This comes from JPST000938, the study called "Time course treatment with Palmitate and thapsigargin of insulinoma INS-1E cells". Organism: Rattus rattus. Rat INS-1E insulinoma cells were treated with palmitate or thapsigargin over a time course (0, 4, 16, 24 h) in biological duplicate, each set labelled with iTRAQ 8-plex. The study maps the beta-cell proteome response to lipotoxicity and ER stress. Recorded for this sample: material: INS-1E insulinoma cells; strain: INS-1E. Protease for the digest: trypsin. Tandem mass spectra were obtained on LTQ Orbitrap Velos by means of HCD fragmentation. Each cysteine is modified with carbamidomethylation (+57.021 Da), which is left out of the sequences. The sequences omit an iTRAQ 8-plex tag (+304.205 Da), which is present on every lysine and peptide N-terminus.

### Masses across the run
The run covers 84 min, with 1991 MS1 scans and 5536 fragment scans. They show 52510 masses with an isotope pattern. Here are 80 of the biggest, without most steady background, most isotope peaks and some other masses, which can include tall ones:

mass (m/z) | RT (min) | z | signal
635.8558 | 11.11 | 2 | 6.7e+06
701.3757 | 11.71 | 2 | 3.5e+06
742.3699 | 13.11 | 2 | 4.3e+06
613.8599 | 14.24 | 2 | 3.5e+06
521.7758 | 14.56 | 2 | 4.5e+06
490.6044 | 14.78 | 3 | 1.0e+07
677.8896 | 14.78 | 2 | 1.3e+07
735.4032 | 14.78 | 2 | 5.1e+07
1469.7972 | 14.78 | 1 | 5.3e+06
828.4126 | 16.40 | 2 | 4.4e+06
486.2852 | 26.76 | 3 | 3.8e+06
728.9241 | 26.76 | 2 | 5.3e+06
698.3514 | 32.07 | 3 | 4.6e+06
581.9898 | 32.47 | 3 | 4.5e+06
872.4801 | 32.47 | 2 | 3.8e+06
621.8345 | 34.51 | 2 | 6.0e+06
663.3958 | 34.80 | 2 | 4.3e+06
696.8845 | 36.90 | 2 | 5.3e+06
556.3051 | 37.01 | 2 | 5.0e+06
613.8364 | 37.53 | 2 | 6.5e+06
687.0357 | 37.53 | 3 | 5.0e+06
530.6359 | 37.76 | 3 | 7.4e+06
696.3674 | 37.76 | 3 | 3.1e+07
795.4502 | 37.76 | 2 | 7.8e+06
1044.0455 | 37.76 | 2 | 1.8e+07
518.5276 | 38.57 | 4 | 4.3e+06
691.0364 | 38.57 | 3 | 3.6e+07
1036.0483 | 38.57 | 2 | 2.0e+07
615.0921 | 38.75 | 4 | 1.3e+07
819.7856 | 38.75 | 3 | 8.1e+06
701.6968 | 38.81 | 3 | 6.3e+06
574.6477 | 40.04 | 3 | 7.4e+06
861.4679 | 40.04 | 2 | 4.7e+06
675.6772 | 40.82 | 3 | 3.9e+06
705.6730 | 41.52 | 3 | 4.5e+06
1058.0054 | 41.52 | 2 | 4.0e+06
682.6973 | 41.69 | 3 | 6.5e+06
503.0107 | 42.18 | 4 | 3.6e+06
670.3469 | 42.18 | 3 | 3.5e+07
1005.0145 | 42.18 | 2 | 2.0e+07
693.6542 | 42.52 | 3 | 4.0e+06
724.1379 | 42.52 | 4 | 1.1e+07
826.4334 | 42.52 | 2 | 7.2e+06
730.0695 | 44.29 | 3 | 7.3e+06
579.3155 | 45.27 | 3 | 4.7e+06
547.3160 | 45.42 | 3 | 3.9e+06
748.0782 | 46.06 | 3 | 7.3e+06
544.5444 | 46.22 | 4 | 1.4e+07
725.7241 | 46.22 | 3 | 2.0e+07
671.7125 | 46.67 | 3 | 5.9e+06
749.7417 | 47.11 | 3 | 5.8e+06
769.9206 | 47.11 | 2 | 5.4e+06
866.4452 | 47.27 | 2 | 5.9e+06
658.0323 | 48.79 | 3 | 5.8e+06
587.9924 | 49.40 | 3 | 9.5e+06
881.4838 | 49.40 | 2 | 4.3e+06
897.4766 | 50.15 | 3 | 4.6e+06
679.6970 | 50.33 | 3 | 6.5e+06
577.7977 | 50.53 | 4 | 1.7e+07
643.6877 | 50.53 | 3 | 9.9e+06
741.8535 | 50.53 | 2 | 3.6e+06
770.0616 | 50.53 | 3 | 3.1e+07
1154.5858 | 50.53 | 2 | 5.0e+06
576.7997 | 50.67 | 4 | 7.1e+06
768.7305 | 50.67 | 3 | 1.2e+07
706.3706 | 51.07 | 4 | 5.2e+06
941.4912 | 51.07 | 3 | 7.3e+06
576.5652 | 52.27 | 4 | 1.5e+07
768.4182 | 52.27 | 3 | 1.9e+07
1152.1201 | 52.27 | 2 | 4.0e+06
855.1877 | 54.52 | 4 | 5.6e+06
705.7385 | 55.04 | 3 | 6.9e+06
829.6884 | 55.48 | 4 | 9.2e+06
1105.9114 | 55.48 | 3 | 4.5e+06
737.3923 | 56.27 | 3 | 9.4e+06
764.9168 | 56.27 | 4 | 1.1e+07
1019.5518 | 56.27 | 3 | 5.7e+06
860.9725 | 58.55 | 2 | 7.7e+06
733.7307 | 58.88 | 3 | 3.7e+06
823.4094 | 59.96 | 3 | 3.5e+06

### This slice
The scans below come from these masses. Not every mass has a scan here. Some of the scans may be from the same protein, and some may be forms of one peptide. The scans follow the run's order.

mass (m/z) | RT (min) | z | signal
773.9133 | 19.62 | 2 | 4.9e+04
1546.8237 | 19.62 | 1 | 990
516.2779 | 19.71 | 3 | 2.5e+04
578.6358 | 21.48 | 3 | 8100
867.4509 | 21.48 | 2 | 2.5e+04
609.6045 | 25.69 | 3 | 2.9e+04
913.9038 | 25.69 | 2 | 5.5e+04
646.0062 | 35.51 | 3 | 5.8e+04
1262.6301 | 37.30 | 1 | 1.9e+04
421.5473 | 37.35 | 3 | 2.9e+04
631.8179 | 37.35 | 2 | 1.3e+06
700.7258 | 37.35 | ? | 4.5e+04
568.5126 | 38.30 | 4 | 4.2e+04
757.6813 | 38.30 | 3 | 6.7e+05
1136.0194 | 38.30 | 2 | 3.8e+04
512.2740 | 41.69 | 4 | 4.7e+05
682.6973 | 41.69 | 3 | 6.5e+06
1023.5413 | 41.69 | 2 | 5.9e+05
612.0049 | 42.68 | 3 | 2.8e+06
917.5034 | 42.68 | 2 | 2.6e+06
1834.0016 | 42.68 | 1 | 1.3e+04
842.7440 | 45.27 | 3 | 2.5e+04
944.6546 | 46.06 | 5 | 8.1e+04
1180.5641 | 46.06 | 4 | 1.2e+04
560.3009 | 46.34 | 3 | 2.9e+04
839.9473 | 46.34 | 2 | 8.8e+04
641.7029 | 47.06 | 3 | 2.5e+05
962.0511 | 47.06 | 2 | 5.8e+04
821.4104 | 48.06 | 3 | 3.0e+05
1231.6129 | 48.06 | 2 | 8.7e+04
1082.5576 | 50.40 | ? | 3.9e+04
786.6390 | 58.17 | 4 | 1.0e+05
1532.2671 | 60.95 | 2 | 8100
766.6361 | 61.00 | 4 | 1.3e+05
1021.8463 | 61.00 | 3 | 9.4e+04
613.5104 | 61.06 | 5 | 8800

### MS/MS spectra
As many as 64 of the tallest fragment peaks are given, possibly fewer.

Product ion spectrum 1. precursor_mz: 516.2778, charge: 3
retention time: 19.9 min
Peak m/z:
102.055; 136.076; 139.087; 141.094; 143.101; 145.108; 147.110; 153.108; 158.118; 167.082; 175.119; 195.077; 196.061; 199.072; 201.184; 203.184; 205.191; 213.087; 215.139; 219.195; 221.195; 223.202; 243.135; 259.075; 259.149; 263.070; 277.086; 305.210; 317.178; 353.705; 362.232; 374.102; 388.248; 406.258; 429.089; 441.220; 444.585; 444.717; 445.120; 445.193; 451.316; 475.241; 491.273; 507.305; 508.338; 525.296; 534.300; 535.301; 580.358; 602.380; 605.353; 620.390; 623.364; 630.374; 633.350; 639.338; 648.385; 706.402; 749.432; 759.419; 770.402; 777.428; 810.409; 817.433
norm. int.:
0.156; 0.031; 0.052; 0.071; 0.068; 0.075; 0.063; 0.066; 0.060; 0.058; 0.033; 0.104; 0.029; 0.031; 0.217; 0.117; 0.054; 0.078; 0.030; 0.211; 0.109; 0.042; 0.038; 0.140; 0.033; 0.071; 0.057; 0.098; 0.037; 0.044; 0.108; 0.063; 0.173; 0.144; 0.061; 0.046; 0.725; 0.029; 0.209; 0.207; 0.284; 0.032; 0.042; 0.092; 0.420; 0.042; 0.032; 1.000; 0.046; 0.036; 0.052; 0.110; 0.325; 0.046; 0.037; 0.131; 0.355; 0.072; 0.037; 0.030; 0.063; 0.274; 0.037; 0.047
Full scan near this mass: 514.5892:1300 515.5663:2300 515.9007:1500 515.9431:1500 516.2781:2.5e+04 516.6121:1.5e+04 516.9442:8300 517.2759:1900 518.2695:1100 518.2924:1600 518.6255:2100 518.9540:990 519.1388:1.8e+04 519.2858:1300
Interpretation: TEIEM(ox)DGK
Probability correct: 99%
Source protein: Sodium/calcium exchanger 1 (Slc8a1, Q01728, Rattus norvegicus)
Fragment assignments: 451.316 y1+, 508.338 y2+, 623.364 y3+, 770.402 y4+, 406.258 b1+, 535.301 b2+, 648.385 b3+, 777.428 b4+, 605.353 y3-H2O+, 706.402 y4-CH4SO+, 441.220 y5-H2O++, 630.374 b3-H2O+, 759.419 b4-H2O+, 507.305 a2+, 620.390 a3+, 749.432 a4+, 215.139 int. EI-CO, 243.135 int. EI, 259.075 int. EM(ox)-H2O, 263.070 int. M(ox)D, 277.086 int. EM(ox), 102.055 imm(E), 305.210 whole tag

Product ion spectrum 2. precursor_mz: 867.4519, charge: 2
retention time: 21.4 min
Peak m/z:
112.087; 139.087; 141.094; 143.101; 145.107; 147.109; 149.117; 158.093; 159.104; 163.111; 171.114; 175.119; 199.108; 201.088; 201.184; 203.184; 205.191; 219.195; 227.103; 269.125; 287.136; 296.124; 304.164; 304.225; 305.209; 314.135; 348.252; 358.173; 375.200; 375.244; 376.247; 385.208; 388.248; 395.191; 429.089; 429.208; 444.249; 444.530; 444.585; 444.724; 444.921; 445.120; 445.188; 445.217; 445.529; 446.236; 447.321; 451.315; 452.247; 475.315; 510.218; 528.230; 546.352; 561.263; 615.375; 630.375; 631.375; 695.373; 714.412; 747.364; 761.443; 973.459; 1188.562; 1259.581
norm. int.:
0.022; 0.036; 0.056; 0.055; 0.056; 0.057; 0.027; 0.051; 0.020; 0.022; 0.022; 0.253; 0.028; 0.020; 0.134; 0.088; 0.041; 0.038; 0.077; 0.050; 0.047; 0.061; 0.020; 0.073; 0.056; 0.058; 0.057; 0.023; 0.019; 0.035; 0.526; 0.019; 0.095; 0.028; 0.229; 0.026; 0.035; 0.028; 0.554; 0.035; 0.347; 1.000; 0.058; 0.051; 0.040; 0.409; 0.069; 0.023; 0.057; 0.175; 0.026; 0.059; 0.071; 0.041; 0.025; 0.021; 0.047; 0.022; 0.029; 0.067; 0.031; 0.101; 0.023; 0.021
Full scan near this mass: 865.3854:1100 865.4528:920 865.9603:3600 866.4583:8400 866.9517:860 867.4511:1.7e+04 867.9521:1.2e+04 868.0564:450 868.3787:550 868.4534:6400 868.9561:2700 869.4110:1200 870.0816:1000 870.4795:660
Interpretation: AVASQPESVDAAER
Probability correct: 99%
Source protein: 4'-phosphopantetheine phosphatase (Pank4, Q923S8, Rattus norvegicus)
Fragment assignments: 175.119 y1+, 304.164 y2+, 375.200 y3+, 446.236 y4+, 561.263 y5+, 747.364 y7+, 973.459 y9+, 1188.562 y11+, 1259.581 y12+, 376.247 b1+, 475.315 b2+, 546.352 b3+, 761.443 b5+, 158.093 y1-NH3+, 287.136 y2-NH3+, 358.173 y3-NH3+, 429.208 y4-NH3+, 615.375 b4-H2O+, 348.252 a1+, 447.321 a2+, 296.124 int. PES-H2O, 314.135 int. PES, 528.230 int. PESVD, 112.087 imm(R-NH3), 305.209 whole tag

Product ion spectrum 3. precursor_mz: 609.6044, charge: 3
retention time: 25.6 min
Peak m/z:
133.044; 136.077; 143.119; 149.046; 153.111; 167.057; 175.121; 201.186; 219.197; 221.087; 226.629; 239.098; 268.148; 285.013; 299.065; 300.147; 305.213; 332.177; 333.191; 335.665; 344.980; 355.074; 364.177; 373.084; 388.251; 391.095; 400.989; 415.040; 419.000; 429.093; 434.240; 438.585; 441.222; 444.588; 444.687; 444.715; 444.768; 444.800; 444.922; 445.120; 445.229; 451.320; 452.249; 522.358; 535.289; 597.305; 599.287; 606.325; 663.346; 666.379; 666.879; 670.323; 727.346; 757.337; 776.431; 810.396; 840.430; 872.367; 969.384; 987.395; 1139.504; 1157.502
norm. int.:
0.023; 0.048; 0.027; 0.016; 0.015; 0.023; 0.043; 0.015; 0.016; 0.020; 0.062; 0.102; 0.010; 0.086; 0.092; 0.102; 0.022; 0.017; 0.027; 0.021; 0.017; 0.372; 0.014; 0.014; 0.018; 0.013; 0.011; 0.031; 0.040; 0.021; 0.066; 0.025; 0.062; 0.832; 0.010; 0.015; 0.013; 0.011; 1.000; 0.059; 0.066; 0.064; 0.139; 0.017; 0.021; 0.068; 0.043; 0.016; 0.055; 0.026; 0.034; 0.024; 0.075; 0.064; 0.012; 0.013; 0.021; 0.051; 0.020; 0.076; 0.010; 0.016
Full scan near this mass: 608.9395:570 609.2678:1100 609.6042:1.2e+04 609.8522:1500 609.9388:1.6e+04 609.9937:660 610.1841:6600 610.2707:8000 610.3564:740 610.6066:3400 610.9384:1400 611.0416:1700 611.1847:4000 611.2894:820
Interpretation: M(ox)M(ox)AGIDDCYTSAR
Probability correct: 99%
Source protein: Small ribosomal subunit protein uS5 (Rps2, P27952, Rattus norvegicus)
Fragment assignments: 175.121 y1+, 333.191 y3+, 434.240 y4+, 597.305 y5+, 757.337 y6+, 872.367 y7+, 987.395 y8+, 1157.502 y10+, 452.249 b1+, 599.287 b2+, 670.323 b3+, 727.346 b4+, 840.430 b5+, 969.384 y8-H2O+, 535.289 b2-CH4SO+, 606.325 b3-CH4SO+, 663.346 b4-CH4SO+, 776.431 b5-CH4SO+, 133.044 imm(C(cam)), 136.077 imm(Y), 305.213 whole tag

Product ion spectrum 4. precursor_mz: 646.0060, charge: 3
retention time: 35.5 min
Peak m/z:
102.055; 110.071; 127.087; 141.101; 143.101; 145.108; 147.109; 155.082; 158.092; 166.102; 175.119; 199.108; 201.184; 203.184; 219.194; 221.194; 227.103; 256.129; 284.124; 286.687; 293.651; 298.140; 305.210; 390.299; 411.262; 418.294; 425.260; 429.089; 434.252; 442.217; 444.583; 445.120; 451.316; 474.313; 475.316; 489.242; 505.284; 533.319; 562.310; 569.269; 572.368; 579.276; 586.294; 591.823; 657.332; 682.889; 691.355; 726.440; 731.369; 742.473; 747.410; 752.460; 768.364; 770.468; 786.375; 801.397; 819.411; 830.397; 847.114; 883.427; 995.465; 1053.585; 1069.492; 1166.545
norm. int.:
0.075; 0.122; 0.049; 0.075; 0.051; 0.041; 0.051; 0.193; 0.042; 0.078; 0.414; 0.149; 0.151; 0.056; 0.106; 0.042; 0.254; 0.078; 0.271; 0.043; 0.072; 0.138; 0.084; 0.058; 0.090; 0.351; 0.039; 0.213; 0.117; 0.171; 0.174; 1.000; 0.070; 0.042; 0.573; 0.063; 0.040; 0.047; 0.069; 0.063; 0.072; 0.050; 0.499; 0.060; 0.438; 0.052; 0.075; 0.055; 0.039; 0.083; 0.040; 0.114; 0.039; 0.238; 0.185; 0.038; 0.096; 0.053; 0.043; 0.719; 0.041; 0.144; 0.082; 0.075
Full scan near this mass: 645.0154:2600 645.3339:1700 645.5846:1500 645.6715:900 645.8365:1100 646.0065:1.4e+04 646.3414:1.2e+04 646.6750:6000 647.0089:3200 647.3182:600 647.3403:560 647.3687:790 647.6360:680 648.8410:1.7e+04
Interpretation: LGPPTPGEPEAPAQDR
Probability correct: 99%
Source protein: Zfp385a protein (Zfp385a, B2RYC6, Rattus norvegicus)
Fragment assignments: 175.119 y1+, 489.242 y4+, 586.294 y5+, 293.651 y5++, 657.332 y6+, 786.375 y7+, 883.427 y8+, 442.217 y8++, 1069.492 y10+, 1166.545 y11+, 418.294 b1+, 475.316 b2+, 572.368 b3+, 770.468 b5+, 1053.585 b8+, 158.092 y1-NH3+, 569.269 y5-NH3+, 768.364 y7-H2O+, 752.460 b5-H2O+, 390.299 a1+, 742.473 a5+, 127.087 int. GP-CO, 155.082 int. GP, 199.108 int. PT, 227.103 int. EP, 256.129 int. TPG, 284.124 int. PGE, 298.140 int. PEA, 579.276 int. PPTPGE, 102.055 imm(E), 305.210 whole tag

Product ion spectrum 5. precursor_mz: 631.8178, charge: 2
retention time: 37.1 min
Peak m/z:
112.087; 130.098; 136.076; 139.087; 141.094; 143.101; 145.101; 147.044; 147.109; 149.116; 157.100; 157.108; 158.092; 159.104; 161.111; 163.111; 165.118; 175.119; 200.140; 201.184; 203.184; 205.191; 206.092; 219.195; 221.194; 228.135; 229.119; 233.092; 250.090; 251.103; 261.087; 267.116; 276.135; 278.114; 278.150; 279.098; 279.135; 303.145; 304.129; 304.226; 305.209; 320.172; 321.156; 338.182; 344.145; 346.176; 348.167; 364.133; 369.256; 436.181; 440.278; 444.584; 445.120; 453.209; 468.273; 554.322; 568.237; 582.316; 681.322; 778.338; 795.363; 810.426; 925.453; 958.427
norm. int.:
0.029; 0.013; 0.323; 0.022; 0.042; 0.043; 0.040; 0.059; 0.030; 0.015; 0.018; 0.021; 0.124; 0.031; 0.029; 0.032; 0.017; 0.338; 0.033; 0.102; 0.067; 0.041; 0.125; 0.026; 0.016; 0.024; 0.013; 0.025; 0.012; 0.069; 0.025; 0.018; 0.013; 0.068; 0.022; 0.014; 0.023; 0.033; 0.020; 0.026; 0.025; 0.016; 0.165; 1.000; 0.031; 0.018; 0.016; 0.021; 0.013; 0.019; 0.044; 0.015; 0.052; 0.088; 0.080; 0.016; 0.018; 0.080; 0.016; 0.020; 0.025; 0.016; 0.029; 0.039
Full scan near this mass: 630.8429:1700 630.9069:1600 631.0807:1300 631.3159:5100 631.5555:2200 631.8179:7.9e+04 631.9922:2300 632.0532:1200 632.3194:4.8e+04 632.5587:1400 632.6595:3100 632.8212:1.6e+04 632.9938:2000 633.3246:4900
Interpretation: YNLDDYR
Probability correct: 99%
Source protein: E3 ubiquitin-protein ligase UBR4 (Ubr4, Q2TL32, Rattus norvegicus)
Fragment assignments: 175.119 y1+, 338.182 y2+, 453.209 y3+, 568.237 y4+, 681.322 y5+, 795.363 y6+, 468.273 b1+, 582.316 b2+, 810.426 b4+, 925.453 b5+, 157.108 y1-H2O+, 158.092 y1-NH3+, 320.172 y2-H2O+, 321.156 y2-NH3+, 436.181 y3-NH3+, 778.338 y6-NH3+, 440.278 a1+, 554.322 a2+, 200.140 int. NL-CO, 228.135 int. NL, 229.119 int. LD, 251.103 int. DY-CO, 279.098 int. DY, 344.145 int. LDD, 112.087 imm(R-NH3), 136.076 imm(Y), 305.209 whole tag

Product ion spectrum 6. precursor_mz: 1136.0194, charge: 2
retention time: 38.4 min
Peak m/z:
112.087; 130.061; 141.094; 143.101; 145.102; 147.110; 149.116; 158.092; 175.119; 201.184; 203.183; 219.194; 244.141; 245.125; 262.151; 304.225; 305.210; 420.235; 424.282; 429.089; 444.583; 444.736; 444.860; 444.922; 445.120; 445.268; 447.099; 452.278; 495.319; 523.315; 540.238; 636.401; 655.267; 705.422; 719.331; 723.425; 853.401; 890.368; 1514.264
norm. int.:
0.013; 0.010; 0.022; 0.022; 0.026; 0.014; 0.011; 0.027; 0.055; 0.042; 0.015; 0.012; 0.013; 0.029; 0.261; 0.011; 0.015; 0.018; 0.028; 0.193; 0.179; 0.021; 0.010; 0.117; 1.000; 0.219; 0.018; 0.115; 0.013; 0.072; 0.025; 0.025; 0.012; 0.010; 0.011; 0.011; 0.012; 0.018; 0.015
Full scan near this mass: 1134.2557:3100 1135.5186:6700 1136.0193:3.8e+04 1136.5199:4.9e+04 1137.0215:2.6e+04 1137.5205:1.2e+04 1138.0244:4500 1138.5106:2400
Interpretation: FALSAM(ox)DM(ox)EQRDYDSR
Probability correct: 99%
Source protein: Glutaminase kidney isoform, mitochondrial (Gls, P13264, Rattus norvegicus)
Fragment assignments: 175.119 y1+, 262.151 y2+, 540.238 y4+, 655.267 y5+, 452.278 b1+, 523.315 b2+, 636.401 b3+, 723.425 b4+, 158.092 y1-NH3+, 244.141 y2-H2O+, 245.125 y2-NH3+, 705.422 b4-H2O+, 424.282 a1+, 495.319 a2+, 112.087 imm(R-NH3), 305.210 whole tag

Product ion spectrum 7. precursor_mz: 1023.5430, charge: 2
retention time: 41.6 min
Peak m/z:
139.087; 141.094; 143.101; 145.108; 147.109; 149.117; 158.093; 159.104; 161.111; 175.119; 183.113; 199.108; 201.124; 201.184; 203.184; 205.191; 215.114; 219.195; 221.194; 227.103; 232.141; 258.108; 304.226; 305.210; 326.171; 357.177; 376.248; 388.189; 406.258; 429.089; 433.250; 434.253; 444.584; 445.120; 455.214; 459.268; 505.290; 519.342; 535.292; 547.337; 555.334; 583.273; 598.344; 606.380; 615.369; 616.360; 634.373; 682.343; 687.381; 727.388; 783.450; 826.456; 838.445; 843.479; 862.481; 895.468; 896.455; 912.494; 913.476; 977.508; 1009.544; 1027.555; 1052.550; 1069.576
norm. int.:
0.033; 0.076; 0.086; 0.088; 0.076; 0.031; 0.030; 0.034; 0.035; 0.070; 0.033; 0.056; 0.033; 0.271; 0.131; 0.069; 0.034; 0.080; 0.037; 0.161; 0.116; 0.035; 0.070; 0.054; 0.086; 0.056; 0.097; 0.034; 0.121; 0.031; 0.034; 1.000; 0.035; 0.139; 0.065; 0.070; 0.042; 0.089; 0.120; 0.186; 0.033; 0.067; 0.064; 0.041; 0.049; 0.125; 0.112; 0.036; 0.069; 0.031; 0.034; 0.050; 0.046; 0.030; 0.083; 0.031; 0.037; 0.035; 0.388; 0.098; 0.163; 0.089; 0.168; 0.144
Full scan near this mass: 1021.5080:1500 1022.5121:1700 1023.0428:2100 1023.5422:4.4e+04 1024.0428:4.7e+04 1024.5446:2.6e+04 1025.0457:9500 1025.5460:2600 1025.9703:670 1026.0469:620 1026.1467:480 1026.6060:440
Interpretation: ELSLDDPEVEQVRGR
Probability correct: 99%
Source protein: Alanyl-tRNA editing protein Aarsd1 (Aarsd1, Q5XI97, Rattus norvegicus)
Fragment assignments: 175.119 y1+, 232.141 y2+, 615.369 y5+, 843.479 y7+, 1069.576 y9+, 535.292 y9++, 434.253 b1+, 547.337 b2+, 634.373 b3+, 862.481 b5+, 977.508 b6+, 158.093 y1-NH3+, 215.114 y2-NH3+, 598.344 y5-NH3+, 727.388 y6-NH3+, 826.456 y7-NH3+, 1052.550 y9-NH3+, 616.360 b3-H2O+, 406.258 a1+, 519.342 a2+, 606.380 a3+, 183.113 int. LS-H2O, 199.108 int. PE-CO, 201.124 int. LS, 227.103 int. PE, 258.108 int. EQ, 326.171 int. PEV, 357.177 int. VEQ, 455.214 int. PEVE, 583.273 int. PEVEQ, 682.343 int. PEVEQV, 305.210 whole tag

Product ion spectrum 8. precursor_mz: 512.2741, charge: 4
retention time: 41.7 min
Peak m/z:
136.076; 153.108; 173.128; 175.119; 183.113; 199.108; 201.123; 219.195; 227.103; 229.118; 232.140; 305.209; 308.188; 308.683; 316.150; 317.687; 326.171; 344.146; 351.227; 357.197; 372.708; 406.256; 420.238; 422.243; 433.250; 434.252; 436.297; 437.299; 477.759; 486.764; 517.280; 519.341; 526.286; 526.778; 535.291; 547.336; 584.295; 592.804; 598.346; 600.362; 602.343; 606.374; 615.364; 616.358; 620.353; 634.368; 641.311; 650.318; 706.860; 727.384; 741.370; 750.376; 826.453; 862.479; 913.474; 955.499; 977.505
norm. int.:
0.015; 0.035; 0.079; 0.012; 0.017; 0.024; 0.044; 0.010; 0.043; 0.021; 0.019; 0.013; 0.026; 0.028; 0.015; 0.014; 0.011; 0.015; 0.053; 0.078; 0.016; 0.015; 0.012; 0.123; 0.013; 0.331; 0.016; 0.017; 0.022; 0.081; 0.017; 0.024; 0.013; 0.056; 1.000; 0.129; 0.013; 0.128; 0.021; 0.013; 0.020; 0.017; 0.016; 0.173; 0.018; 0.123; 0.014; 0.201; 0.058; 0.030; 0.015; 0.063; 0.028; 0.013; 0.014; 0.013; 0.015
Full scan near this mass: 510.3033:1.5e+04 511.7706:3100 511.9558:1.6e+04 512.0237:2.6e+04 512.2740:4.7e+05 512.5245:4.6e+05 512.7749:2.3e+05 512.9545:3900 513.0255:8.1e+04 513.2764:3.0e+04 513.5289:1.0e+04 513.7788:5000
The same neutral mass as scan 7, at another charge and at about the same time. Shared peaks include scan 7's b2+, b3+, b5+, b6+, y1+, y2+, y5+ and y9++.
Interpretation: ELSLDDPEVEQVRGR
Probability correct: 99%
Source protein: Alanyl-tRNA editing protein Aarsd1 (Aarsd1, Q5XI97, Rattus norvegicus)
Fragment assignments: 175.119 y1+, 232.140 y2+, 615.364 y5+, 308.188 y5++, 372.708 y6++, 422.243 y7++, 486.764 y8++, 535.291 y9++, 357.197 y9+++, 592.804 y10++, 650.318 y11++, 706.860 y12++, 750.376 y13++, 434.252 b1+, 547.336 b2+, 634.368 b3+, 862.479 b5+, 977.505 b6+, 598.346 y5-NH3+, 727.384 y6-NH3+, 826.453 y7-NH3+, 955.499 y8-NH3+, 477.759 y8-H2O++, 526.286 y9-H2O++, 526.778 y9-NH3++, 584.295 y10-NH3++, 641.311 y11-H2O++, 741.370 y13-H2O++, 616.358 b3-H2O+, 406.256 a1+, 519.341 a2+, 606.374 a3+, 173.128 int. LS-CO, 183.113 int. LS-H2O, 199.108 int. PE-CO, 201.123 int. LS, 227.103 int. PE, 229.118 int. LD, 316.150 int. SLD, 326.171 int. PEV, 344.146 int. LDD, 305.209 whole tag

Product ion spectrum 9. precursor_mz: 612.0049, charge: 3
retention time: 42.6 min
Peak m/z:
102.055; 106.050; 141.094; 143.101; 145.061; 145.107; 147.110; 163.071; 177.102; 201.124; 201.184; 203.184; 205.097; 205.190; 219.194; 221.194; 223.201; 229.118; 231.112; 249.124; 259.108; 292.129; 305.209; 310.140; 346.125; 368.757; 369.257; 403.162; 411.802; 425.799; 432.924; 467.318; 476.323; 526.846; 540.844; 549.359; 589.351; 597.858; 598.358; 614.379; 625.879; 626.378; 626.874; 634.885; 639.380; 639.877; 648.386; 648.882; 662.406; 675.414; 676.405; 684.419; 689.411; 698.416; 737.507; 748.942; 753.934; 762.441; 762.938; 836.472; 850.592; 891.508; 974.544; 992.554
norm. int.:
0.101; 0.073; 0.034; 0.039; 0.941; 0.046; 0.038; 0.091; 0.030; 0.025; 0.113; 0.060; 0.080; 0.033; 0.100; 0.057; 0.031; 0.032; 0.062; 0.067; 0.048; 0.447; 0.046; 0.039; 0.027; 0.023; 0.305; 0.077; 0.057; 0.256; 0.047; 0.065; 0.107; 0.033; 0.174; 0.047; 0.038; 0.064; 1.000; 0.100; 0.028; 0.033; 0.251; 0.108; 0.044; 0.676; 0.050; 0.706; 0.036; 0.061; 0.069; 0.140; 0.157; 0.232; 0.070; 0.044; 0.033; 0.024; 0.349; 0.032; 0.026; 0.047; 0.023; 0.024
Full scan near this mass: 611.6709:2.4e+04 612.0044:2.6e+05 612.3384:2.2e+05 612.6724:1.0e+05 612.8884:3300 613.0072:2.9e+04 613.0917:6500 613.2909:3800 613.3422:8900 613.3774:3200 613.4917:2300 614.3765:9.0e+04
Interpretation: KITEDTVEFGS
Probability correct: 99%
Source protein: ATP-binding cassette sub-family D member 3 (Abcd3, P16970, Rattus norvegicus)
Fragment assignments: 106.050 y1+, 163.071 y2+, 310.140 y3+, 737.507 b1+, 369.257 b1++, 850.592 b2+, 425.799 b2++, 476.323 b3++, 540.844 b4++, 598.358 b5++, 648.882 b6++, 698.416 b7++, 762.938 b8++, 836.472 b9++, 145.061 y2-H2O+, 292.129 y3-H2O+, 467.318 b3-H2O++, 589.351 b5-H2O++, 639.877 b6-H2O++, 689.411 b7-H2O++, 753.934 b8-H2O++, 177.102 int. FG-CO, 201.124 int. TV, 205.097 int. FG, 229.118 int. VE, 346.125 int. TED, 102.055 imm(E), 305.209 whole tag

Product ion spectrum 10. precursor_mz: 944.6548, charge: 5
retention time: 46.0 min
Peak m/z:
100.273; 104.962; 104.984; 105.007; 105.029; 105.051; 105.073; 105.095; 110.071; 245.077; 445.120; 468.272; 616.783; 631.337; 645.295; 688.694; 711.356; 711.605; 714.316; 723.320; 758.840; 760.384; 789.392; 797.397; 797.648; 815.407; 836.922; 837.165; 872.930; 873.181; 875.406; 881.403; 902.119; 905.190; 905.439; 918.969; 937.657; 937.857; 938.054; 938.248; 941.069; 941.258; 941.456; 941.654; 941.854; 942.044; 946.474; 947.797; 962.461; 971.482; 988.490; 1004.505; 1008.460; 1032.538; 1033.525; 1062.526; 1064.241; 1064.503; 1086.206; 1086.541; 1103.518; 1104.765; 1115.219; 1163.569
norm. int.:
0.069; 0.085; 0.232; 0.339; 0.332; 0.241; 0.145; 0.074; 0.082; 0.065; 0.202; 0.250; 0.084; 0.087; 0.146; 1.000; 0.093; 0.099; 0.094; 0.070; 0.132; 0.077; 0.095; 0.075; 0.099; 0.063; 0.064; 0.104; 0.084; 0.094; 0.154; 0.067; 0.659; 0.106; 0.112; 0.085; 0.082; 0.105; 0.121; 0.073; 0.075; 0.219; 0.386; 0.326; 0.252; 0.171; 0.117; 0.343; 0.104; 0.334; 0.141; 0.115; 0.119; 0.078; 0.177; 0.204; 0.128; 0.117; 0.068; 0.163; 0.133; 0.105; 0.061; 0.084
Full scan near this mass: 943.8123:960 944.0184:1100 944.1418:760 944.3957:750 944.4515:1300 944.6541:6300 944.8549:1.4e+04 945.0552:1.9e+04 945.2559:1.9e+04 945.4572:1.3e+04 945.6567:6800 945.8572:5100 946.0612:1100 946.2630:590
Interpretation: YYEDLDEGSSASSVAHPLEGEDARPTPTCREEEAVVPVPR
Probability correct: 90%
Source protein: Nucleoporin 214 (Nup214, D4ACK1, Rattus norvegicus)
Fragment assignments: 918.969 y16++, 1032.538 y18++, 688.694 y18+++, 902.119 y24+++, 947.797 y25+++, 971.482 y26+++, 1004.505 y27+++, 1033.525 y28+++, 1062.526 y29+++, 1086.206 y30+++, 1115.219 y31+++, 468.272 b1+, 631.337 b2+, 760.384 b3+, 875.406 b4+, 988.490 b5+, 1103.518 b6+, 1008.460 b16++, 941.258 parent-NH3^5, 245.077 int. ED, 110.071 imm(H), 941.456 parent-NH3^5 iso1, 941.654 parent-NH3^5 iso2, 941.854 parent-NH3^5 iso3, 1086.541 y30+++ iso1

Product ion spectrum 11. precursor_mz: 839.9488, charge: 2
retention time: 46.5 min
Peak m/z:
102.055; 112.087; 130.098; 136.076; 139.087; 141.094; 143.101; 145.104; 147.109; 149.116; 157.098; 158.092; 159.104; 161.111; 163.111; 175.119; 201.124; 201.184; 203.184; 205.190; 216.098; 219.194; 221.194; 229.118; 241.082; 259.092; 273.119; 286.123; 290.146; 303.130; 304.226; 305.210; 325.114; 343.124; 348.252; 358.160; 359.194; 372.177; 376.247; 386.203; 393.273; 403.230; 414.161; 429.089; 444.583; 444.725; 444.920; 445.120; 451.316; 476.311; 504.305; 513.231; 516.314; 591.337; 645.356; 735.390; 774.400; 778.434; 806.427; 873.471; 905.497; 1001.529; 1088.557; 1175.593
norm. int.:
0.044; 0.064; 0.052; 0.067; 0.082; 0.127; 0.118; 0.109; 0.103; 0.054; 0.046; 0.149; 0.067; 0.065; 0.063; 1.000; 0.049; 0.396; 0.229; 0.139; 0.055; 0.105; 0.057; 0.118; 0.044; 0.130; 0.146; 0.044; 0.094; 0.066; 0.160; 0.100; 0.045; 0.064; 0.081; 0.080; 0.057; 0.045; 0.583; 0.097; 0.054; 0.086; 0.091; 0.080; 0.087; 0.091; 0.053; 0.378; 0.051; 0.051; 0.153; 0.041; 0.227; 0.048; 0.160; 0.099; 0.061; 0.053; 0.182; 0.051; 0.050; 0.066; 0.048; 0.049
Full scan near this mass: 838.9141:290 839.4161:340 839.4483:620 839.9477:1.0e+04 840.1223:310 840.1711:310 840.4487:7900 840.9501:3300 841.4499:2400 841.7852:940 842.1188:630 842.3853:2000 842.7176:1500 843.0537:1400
Interpretation: AQSSGAVEEILDR
Probability correct: 99%
Source protein: BET1-like protein (Bet1l, A6HXK9, Rattus norvegicus)
Fragment assignments: 175.119 y1+, 290.146 y2+, 403.230 y3+, 516.314 y4+, 645.356 y5+, 774.400 y6+, 873.471 y7+, 1001.529 y9+, 1088.557 y10+, 1175.593 y11+, 376.247 b1+, 504.305 b2+, 591.337 b3+, 735.390 b5+, 806.427 b6+, 905.497 b7+, 158.092 y1-NH3+, 273.119 y2-NH3+, 386.203 y3-NH3+, 348.252 a1+, 476.311 a2+, 778.434 a6+, 201.124 int. VE-CO, 216.098 int. QS, 229.118 int. VE, 241.082 int. EE-H2O, 259.092 int. EE, 303.130 int. QSS, 358.160 int. VEE, 372.177 int. EEI, 102.055 imm(E), 112.087 imm(R-NH3), 305.210 whole tag

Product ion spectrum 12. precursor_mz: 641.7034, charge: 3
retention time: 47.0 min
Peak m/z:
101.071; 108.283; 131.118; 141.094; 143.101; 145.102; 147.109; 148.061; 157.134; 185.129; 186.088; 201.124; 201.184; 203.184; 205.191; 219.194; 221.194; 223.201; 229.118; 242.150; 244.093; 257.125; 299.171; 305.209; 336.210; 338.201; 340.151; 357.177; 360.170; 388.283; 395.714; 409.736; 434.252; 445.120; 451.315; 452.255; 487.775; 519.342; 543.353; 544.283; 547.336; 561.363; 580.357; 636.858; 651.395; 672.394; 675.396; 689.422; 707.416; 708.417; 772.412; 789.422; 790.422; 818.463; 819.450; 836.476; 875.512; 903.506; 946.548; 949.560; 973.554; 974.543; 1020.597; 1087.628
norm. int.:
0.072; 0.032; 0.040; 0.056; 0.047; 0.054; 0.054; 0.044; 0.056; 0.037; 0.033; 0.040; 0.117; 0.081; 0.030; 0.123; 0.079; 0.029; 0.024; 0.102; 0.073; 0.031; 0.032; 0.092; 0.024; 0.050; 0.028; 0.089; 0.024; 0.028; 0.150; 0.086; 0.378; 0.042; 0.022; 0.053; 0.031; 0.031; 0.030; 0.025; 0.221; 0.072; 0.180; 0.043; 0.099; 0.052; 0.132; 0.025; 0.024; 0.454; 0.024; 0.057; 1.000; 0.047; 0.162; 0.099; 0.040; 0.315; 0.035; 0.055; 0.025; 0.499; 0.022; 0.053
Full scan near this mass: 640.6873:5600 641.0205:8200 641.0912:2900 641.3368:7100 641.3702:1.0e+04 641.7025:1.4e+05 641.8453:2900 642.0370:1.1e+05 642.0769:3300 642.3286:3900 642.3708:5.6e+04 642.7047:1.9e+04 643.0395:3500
Interpretation: ELQDLALQGAKE
Probability correct: 99%
Source protein: Chromogranin-A (Chga, P10354, Rattus norvegicus)
Fragment assignments: 148.061 y1+, 580.357 y2+, 651.395 y3+, 708.417 y4+, 836.476 y5+, 949.560 y6+, 1020.597 y7+, 434.252 b1+, 547.336 b2+, 675.396 b3+, 790.422 b4+, 903.506 b5+, 974.543 b6+, 1087.628 b7+, 818.463 y5-H2O+, 819.450 y5-NH3+, 409.736 y5-H2O++, 772.412 b4-H2O+, 519.342 a2+, 875.512 a5+, 946.548 a6+, 157.134 int. LA-CO, 185.129 int. LA, 186.088 int. QG, 201.124 int. DL-CO, 229.118 int. DL, 242.150 int. LQ, 244.093 int. QD, 257.125 int. QGA, 299.171 int. LQG, 357.177 int. LQD, 561.363 int. GAK, 689.422 int. QGAK, 101.071 imm(Q), 305.209 whole tag

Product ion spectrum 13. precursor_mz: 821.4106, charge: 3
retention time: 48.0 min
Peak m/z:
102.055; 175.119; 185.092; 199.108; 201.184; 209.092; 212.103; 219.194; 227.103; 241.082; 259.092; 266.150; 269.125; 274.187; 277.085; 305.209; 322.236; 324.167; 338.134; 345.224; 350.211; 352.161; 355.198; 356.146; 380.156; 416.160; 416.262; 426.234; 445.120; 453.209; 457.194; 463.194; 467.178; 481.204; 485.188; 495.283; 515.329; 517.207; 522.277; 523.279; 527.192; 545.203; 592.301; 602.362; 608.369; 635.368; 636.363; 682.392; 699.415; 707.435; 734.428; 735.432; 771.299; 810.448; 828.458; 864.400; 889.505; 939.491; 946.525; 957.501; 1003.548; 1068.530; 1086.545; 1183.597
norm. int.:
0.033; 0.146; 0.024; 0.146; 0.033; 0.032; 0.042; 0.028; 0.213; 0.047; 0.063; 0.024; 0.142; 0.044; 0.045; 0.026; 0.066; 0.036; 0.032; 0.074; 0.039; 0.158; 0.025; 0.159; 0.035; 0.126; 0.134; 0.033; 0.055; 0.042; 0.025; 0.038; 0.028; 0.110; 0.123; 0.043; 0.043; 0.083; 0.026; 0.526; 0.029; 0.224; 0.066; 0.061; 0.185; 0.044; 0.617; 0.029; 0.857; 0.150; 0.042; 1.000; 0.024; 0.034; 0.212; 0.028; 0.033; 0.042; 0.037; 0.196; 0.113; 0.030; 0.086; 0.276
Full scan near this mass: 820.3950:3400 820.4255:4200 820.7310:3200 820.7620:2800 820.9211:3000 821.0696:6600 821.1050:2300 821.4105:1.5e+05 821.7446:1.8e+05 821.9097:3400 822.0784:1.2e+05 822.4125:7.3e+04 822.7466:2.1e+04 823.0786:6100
Interpretation: W(diox)IVPGGGM(ox)EPEEEPSVAAVR
Probability correct: 90%
Source protein: Diphosphoinositol polyphosphate phosphohydrolase 1 (Nudt3, Q566C7, Rattus norvegicus)
Fragment assignments: 175.119 y1+, 274.187 y2+, 345.224 y3+, 416.262 y4+, 515.329 y5+, 602.362 y6+, 699.415 y7+, 350.211 y7++, 828.458 y8+, 957.501 y9+, 1086.545 y10+, 1183.597 y11+, 592.301 y11++, 864.400 y17++, 523.279 b1+, 636.363 b2+, 735.432 b3+, 889.505 b5+, 946.525 b6+, 1003.548 b7+, 682.392 y7-NH3+, 810.448 y8-H2O+, 939.491 y9-H2O+, 1068.530 y10-H2O+, 495.283 a1+, 608.369 a2+, 707.435 a3+, 185.092 int. PS, 199.108 int. EP-CO, 209.092 int. EP-H2O, 212.103 int. PGG, 227.103 int. EP, 241.082 int. EE-H2O, 259.092 int. EE, 269.125 int. PGGG, 277.085 int. M(ox)E, 338.134 int. EPE-H2O, 355.198 int. PSVA, 356.146 int. EPE, 416.160 int. PGGGM(ox), 426.234 int. PSVAA, 485.188 int. EPEE, 545.203 int. PGGGM(ox)E, 102.055 imm(E), 305.209 whole tag

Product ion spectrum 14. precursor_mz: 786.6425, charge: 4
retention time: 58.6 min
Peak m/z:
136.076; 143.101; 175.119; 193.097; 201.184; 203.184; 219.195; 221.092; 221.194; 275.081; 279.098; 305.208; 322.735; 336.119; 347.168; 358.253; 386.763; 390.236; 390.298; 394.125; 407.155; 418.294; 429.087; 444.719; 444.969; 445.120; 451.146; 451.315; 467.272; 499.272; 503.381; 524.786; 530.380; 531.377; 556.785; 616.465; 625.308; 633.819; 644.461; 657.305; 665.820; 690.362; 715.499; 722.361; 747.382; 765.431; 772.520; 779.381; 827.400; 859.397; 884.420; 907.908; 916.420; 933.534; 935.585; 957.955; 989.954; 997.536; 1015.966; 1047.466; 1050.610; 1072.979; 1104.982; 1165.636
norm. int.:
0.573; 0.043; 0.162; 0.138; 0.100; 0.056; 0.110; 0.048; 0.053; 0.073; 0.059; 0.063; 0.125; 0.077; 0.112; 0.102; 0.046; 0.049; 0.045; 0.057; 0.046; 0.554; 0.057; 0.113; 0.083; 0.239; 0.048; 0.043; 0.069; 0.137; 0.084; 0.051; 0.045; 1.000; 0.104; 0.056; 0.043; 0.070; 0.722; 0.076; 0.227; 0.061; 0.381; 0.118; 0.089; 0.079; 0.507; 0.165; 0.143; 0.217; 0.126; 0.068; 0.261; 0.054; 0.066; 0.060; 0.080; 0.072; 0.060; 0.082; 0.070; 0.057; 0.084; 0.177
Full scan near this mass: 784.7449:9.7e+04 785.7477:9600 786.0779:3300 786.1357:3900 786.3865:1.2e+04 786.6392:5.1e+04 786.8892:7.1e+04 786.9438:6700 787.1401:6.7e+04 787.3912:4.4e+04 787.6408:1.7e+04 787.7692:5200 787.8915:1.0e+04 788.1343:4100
Interpretation: LLLAGYDDFNCNIW(diox)DAM(ox)KGDR
Probability correct: 90%
Source protein: Guanine nucleotide-binding protein G(I)/G(S)/G(T) subunit beta-2 (Gnb2, P54313, Rattus norvegicus)
Fragment assignments: 175.119 y1+, 347.168 y3+, 390.236 y4++, 997.536 y6+, 499.272 y6++, 556.785 y7++, 665.820 y8++, 722.361 y9++, 779.381 y10++, 859.397 y11++, 916.420 y12++, 989.954 y13++, 1047.466 y14++, 1104.982 y15++, 418.294 b1+, 531.377 b2+, 644.461 b3+, 715.499 b4+, 772.520 b5+, 935.585 b6+, 1050.610 b7+, 1165.636 b8+, 933.534 y6-CH4SO+, 467.272 y6-CH4SO++, 524.786 y7-CH4SO++, 633.819 y8-CH4SO++, 657.305 y8-NH3++, 690.362 y9-CH4SO++, 747.382 y10-CH4SO++, 827.400 y11-CH4SO++, 884.420 y12-CH4SO++, 907.908 y12-NH3++, 957.955 y13-CH4SO++, 1072.979 y15-CH4SO++, 390.298 a1+, 503.381 a2+, 616.465 a3+, 193.097 int. GY-CO, 221.092 int. GY, 275.081 int. NC, 279.098 int. YD, 336.119 int. GYD, 394.125 int. YDD, 407.155 int. AGYD, 451.146 int. GYDD, 136.076 imm(Y), 305.208 whole tag

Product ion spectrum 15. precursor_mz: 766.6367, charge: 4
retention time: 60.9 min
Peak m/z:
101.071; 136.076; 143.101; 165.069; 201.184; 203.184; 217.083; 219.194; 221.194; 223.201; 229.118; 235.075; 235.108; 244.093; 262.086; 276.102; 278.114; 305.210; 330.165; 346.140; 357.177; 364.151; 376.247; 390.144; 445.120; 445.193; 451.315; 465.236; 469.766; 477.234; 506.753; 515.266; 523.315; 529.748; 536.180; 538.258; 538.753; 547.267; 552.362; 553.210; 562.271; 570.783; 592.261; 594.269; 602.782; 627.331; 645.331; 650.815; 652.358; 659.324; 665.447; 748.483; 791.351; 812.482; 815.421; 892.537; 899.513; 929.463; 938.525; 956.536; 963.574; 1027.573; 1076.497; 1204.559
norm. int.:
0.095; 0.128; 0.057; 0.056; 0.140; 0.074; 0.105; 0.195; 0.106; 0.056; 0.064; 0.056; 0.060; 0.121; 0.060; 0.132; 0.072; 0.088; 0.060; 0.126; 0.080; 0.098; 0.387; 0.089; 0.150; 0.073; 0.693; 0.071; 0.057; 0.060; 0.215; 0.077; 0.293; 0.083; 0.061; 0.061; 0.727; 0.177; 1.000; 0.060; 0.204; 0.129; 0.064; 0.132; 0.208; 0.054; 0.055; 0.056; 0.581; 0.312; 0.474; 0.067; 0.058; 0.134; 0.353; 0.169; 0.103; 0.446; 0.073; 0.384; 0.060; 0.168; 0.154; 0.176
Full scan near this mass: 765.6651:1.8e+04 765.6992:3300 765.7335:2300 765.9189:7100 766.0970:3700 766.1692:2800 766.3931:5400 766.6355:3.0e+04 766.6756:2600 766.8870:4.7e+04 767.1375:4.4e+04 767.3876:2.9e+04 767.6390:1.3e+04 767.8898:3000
Interpretation: AFEYNM(ox)QIFSELDQAGSM(ox)LTK
Probability correct: 99%
Source protein: Heme oxygenase 2 (Hmox2, P23711, Rattus norvegicus)
Fragment assignments: 451.315 y1+, 552.362 y2+, 665.447 y3+, 812.482 y4+, 899.513 y5+, 956.536 y6+, 1027.573 y7+, 376.247 b1+, 523.315 b2+, 652.358 b3+, 815.421 b4+, 929.463 b5+, 1076.497 b6+, 1204.559 b7+, 748.483 y4-CH4SO+, 892.537 y6-CH4SO+, 938.525 y6-H2O+, 469.766 y6-H2O++, 963.574 y7-CH4SO+, 217.083 int. SE, 229.118 int. LD, 235.075 int. SM(ox), 235.108 int. FS, 244.093 int. DQ, 262.086 int. NM(ox), 276.102 int. M(ox)Q, 278.114 int. YN, 330.165 int. SEL, 346.140 int. FSE-H2O, 357.177 int. LDQ, 364.151 int. FSE, 390.144 int. NM(ox)Q, 445.193 int. SELD, 477.234 int. IFSE, 553.210 int. YNM(ox)Q, 101.071 imm(Q), 136.076 imm(Y), 305.210 whole tag

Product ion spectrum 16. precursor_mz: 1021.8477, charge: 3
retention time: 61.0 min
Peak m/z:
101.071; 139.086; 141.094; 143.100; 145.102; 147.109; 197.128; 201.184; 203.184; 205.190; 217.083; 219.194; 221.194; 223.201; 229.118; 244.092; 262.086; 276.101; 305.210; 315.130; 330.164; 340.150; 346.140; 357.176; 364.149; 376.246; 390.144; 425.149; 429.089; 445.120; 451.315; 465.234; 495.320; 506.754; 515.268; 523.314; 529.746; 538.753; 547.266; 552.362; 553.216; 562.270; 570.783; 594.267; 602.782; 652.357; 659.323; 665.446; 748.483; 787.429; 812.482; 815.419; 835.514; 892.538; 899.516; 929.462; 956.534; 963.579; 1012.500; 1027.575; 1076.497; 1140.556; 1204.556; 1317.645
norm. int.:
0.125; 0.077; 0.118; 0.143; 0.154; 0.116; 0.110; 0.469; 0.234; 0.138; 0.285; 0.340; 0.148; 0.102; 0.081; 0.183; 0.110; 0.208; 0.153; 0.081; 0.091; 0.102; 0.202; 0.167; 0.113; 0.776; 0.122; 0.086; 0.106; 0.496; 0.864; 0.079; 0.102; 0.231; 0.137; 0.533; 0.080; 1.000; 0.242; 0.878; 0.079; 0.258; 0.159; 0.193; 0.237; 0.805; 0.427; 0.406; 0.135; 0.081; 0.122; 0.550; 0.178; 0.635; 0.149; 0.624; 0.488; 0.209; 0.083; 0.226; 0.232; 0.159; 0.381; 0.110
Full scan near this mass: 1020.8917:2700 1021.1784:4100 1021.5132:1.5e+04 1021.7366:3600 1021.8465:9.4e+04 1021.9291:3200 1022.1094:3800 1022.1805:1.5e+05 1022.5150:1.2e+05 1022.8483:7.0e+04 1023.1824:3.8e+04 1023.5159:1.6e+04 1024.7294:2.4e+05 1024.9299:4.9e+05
The same neutral mass as scan 15, at another charge and at about the same time. Recurring here: that scan's b7+, y1+, y2+, y3+, y4+, y5+, y6+ and y7+.
Interpretation: AFEYNM(ox)QIFSELDQAGSM(ox)LTK
Probability correct: 99%
Source protein: Heme oxygenase 2 (Hmox2, P23711, Rattus norvegicus)
Fragment assignments: 451.315 y1+, 552.362 y2+, 665.446 y3+, 812.482 y4+, 899.516 y5+, 956.534 y6+, 1027.575 y7+, 376.246 b1+, 523.314 b2+, 652.357 b3+, 815.419 b4+, 929.462 b5+, 1076.497 b6+, 1204.556 b7+, 1317.645 b8+, 748.483 y4-CH4SO+, 835.514 y5-CH4SO+, 892.538 y6-CH4SO+, 963.579 y7-CH4SO+, 1012.500 b6-CH4SO+, 1140.556 b7-CH4SO+, 495.320 a2+, 787.429 a4+, 217.083 int. SE, 229.118 int. LD, 244.092 int. DQ, 262.086 int. NM(ox), 276.101 int. M(ox)Q, 315.130 int. DQA, 330.164 int. SEL, 346.140 int. FSE-H2O, 357.176 int. LDQ, 364.149 int. FSE, 390.144 int. NM(ox)Q, 425.149 int. YNM(ox), 101.071 imm(Q), 305.210 whole tag

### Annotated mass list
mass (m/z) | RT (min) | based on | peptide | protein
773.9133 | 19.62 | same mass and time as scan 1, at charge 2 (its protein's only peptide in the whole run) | TEIEM(ox)DGK | Slc8a1 (rests on one peptide)
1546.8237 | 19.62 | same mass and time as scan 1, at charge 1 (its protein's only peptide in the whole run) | TEIEM(ox)DGK | Slc8a1 (rests on one peptide)
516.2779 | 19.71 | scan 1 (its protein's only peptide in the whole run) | TEIEM(ox)DGK | Slc8a1 (rests on one peptide)
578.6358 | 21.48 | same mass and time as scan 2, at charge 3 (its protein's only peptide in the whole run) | AVASQPESVDAAER | Pank4 (rests on one peptide)
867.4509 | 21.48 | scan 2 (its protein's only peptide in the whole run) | AVASQPESVDAAER | Pank4 (rests on one peptide)
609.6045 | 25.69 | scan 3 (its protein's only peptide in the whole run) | M(ox)M(ox)AGIDDCYTSAR | Rps2 (rests on one peptide)
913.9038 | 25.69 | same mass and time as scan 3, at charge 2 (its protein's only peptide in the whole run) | M(ox)M(ox)AGIDDCYTSAR | Rps2 (rests on one peptide)
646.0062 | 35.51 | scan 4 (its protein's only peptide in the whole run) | LGPPTPGEPEAPAQDR | Zfp385a (rests on one peptide)
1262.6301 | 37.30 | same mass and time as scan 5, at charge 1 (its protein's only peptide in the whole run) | YNLDDYR | Ubr4 (rests on one peptide)
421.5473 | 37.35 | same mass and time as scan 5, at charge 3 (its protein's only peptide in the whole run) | YNLDDYR | Ubr4 (rests on one peptide)
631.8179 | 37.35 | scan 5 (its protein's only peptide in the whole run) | YNLDDYR | Ubr4 (rests on one peptide)
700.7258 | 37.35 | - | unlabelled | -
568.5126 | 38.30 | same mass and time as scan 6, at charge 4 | FALSAM(ox)DM(ox)EQRDYDSR | Gls
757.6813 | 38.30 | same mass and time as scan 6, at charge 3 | FALSAM(ox)DM(ox)EQRDYDSR | Gls
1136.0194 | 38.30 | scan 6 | FALSAM(ox)DM(ox)EQRDYDSR | Gls
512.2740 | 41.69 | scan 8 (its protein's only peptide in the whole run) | ELSLDDPEVEQVRGR | Aarsd1 (rests on one peptide)
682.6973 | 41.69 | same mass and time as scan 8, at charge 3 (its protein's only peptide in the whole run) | ELSLDDPEVEQVRGR | Aarsd1 (rests on one peptide)
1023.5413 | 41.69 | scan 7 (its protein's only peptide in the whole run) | ELSLDDPEVEQVRGR | Aarsd1 (rests on one peptide)
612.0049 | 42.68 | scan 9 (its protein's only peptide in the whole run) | KITEDTVEFGS | Abcd3 (rests on one peptide)
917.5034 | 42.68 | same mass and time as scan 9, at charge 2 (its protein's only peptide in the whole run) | KITEDTVEFGS | Abcd3 (rests on one peptide)
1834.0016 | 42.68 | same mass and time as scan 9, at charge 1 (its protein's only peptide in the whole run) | KITEDTVEFGS | Abcd3 (rests on one peptide)
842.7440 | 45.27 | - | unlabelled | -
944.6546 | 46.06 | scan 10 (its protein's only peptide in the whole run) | YYEDLDEGSSASSVAHPLEGEDARPTPTCREEEAVVPVPR | Nup214 (rests on one peptide)
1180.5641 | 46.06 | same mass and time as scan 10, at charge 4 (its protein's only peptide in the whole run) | YYEDLDEGSSASSVAHPLEGEDARPTPTCREEEAVVPVPR | Nup214 (rests on one peptide)
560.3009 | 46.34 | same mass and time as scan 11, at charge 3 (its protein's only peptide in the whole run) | AQSSGAVEEILDR | Bet1l (rests on one peptide)
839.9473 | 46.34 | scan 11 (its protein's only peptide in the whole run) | AQSSGAVEEILDR | Bet1l (rests on one peptide)
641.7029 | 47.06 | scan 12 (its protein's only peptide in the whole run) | ELQDLALQGAKE | Chga (rests on one peptide)
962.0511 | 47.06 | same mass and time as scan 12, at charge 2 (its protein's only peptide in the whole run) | ELQDLALQGAKE | Chga (rests on one peptide)
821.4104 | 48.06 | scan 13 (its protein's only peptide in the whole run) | W(diox)IVPGGGM(ox)EPEEEPSVAAVR | Nudt3 (rests on one peptide)
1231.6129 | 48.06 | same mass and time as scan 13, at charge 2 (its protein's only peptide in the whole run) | W(diox)IVPGGGM(ox)EPEEEPSVAAVR | Nudt3 (rests on one peptide)
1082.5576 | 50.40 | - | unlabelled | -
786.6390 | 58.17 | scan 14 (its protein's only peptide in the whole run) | LLLAGYDDFNCNIW(diox)DAM(ox)KGDR | Gnb2 (rests on one peptide)
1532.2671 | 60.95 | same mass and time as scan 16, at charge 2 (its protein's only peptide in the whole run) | AFEYNM(ox)QIFSELDQAGSM(ox)LTK | Hmox2 (rests on one peptide)
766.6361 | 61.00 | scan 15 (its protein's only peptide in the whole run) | AFEYNM(ox)QIFSELDQAGSM(ox)LTK | Hmox2 (rests on one peptide)
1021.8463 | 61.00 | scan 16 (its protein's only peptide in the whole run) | AFEYNM(ox)QIFSELDQAGSM(ox)LTK | Hmox2 (rests on one peptide)
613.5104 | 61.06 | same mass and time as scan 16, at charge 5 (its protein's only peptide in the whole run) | AFEYNM(ox)QIFSELDQAGSM(ox)LTK | Hmox2 (rests on one peptide)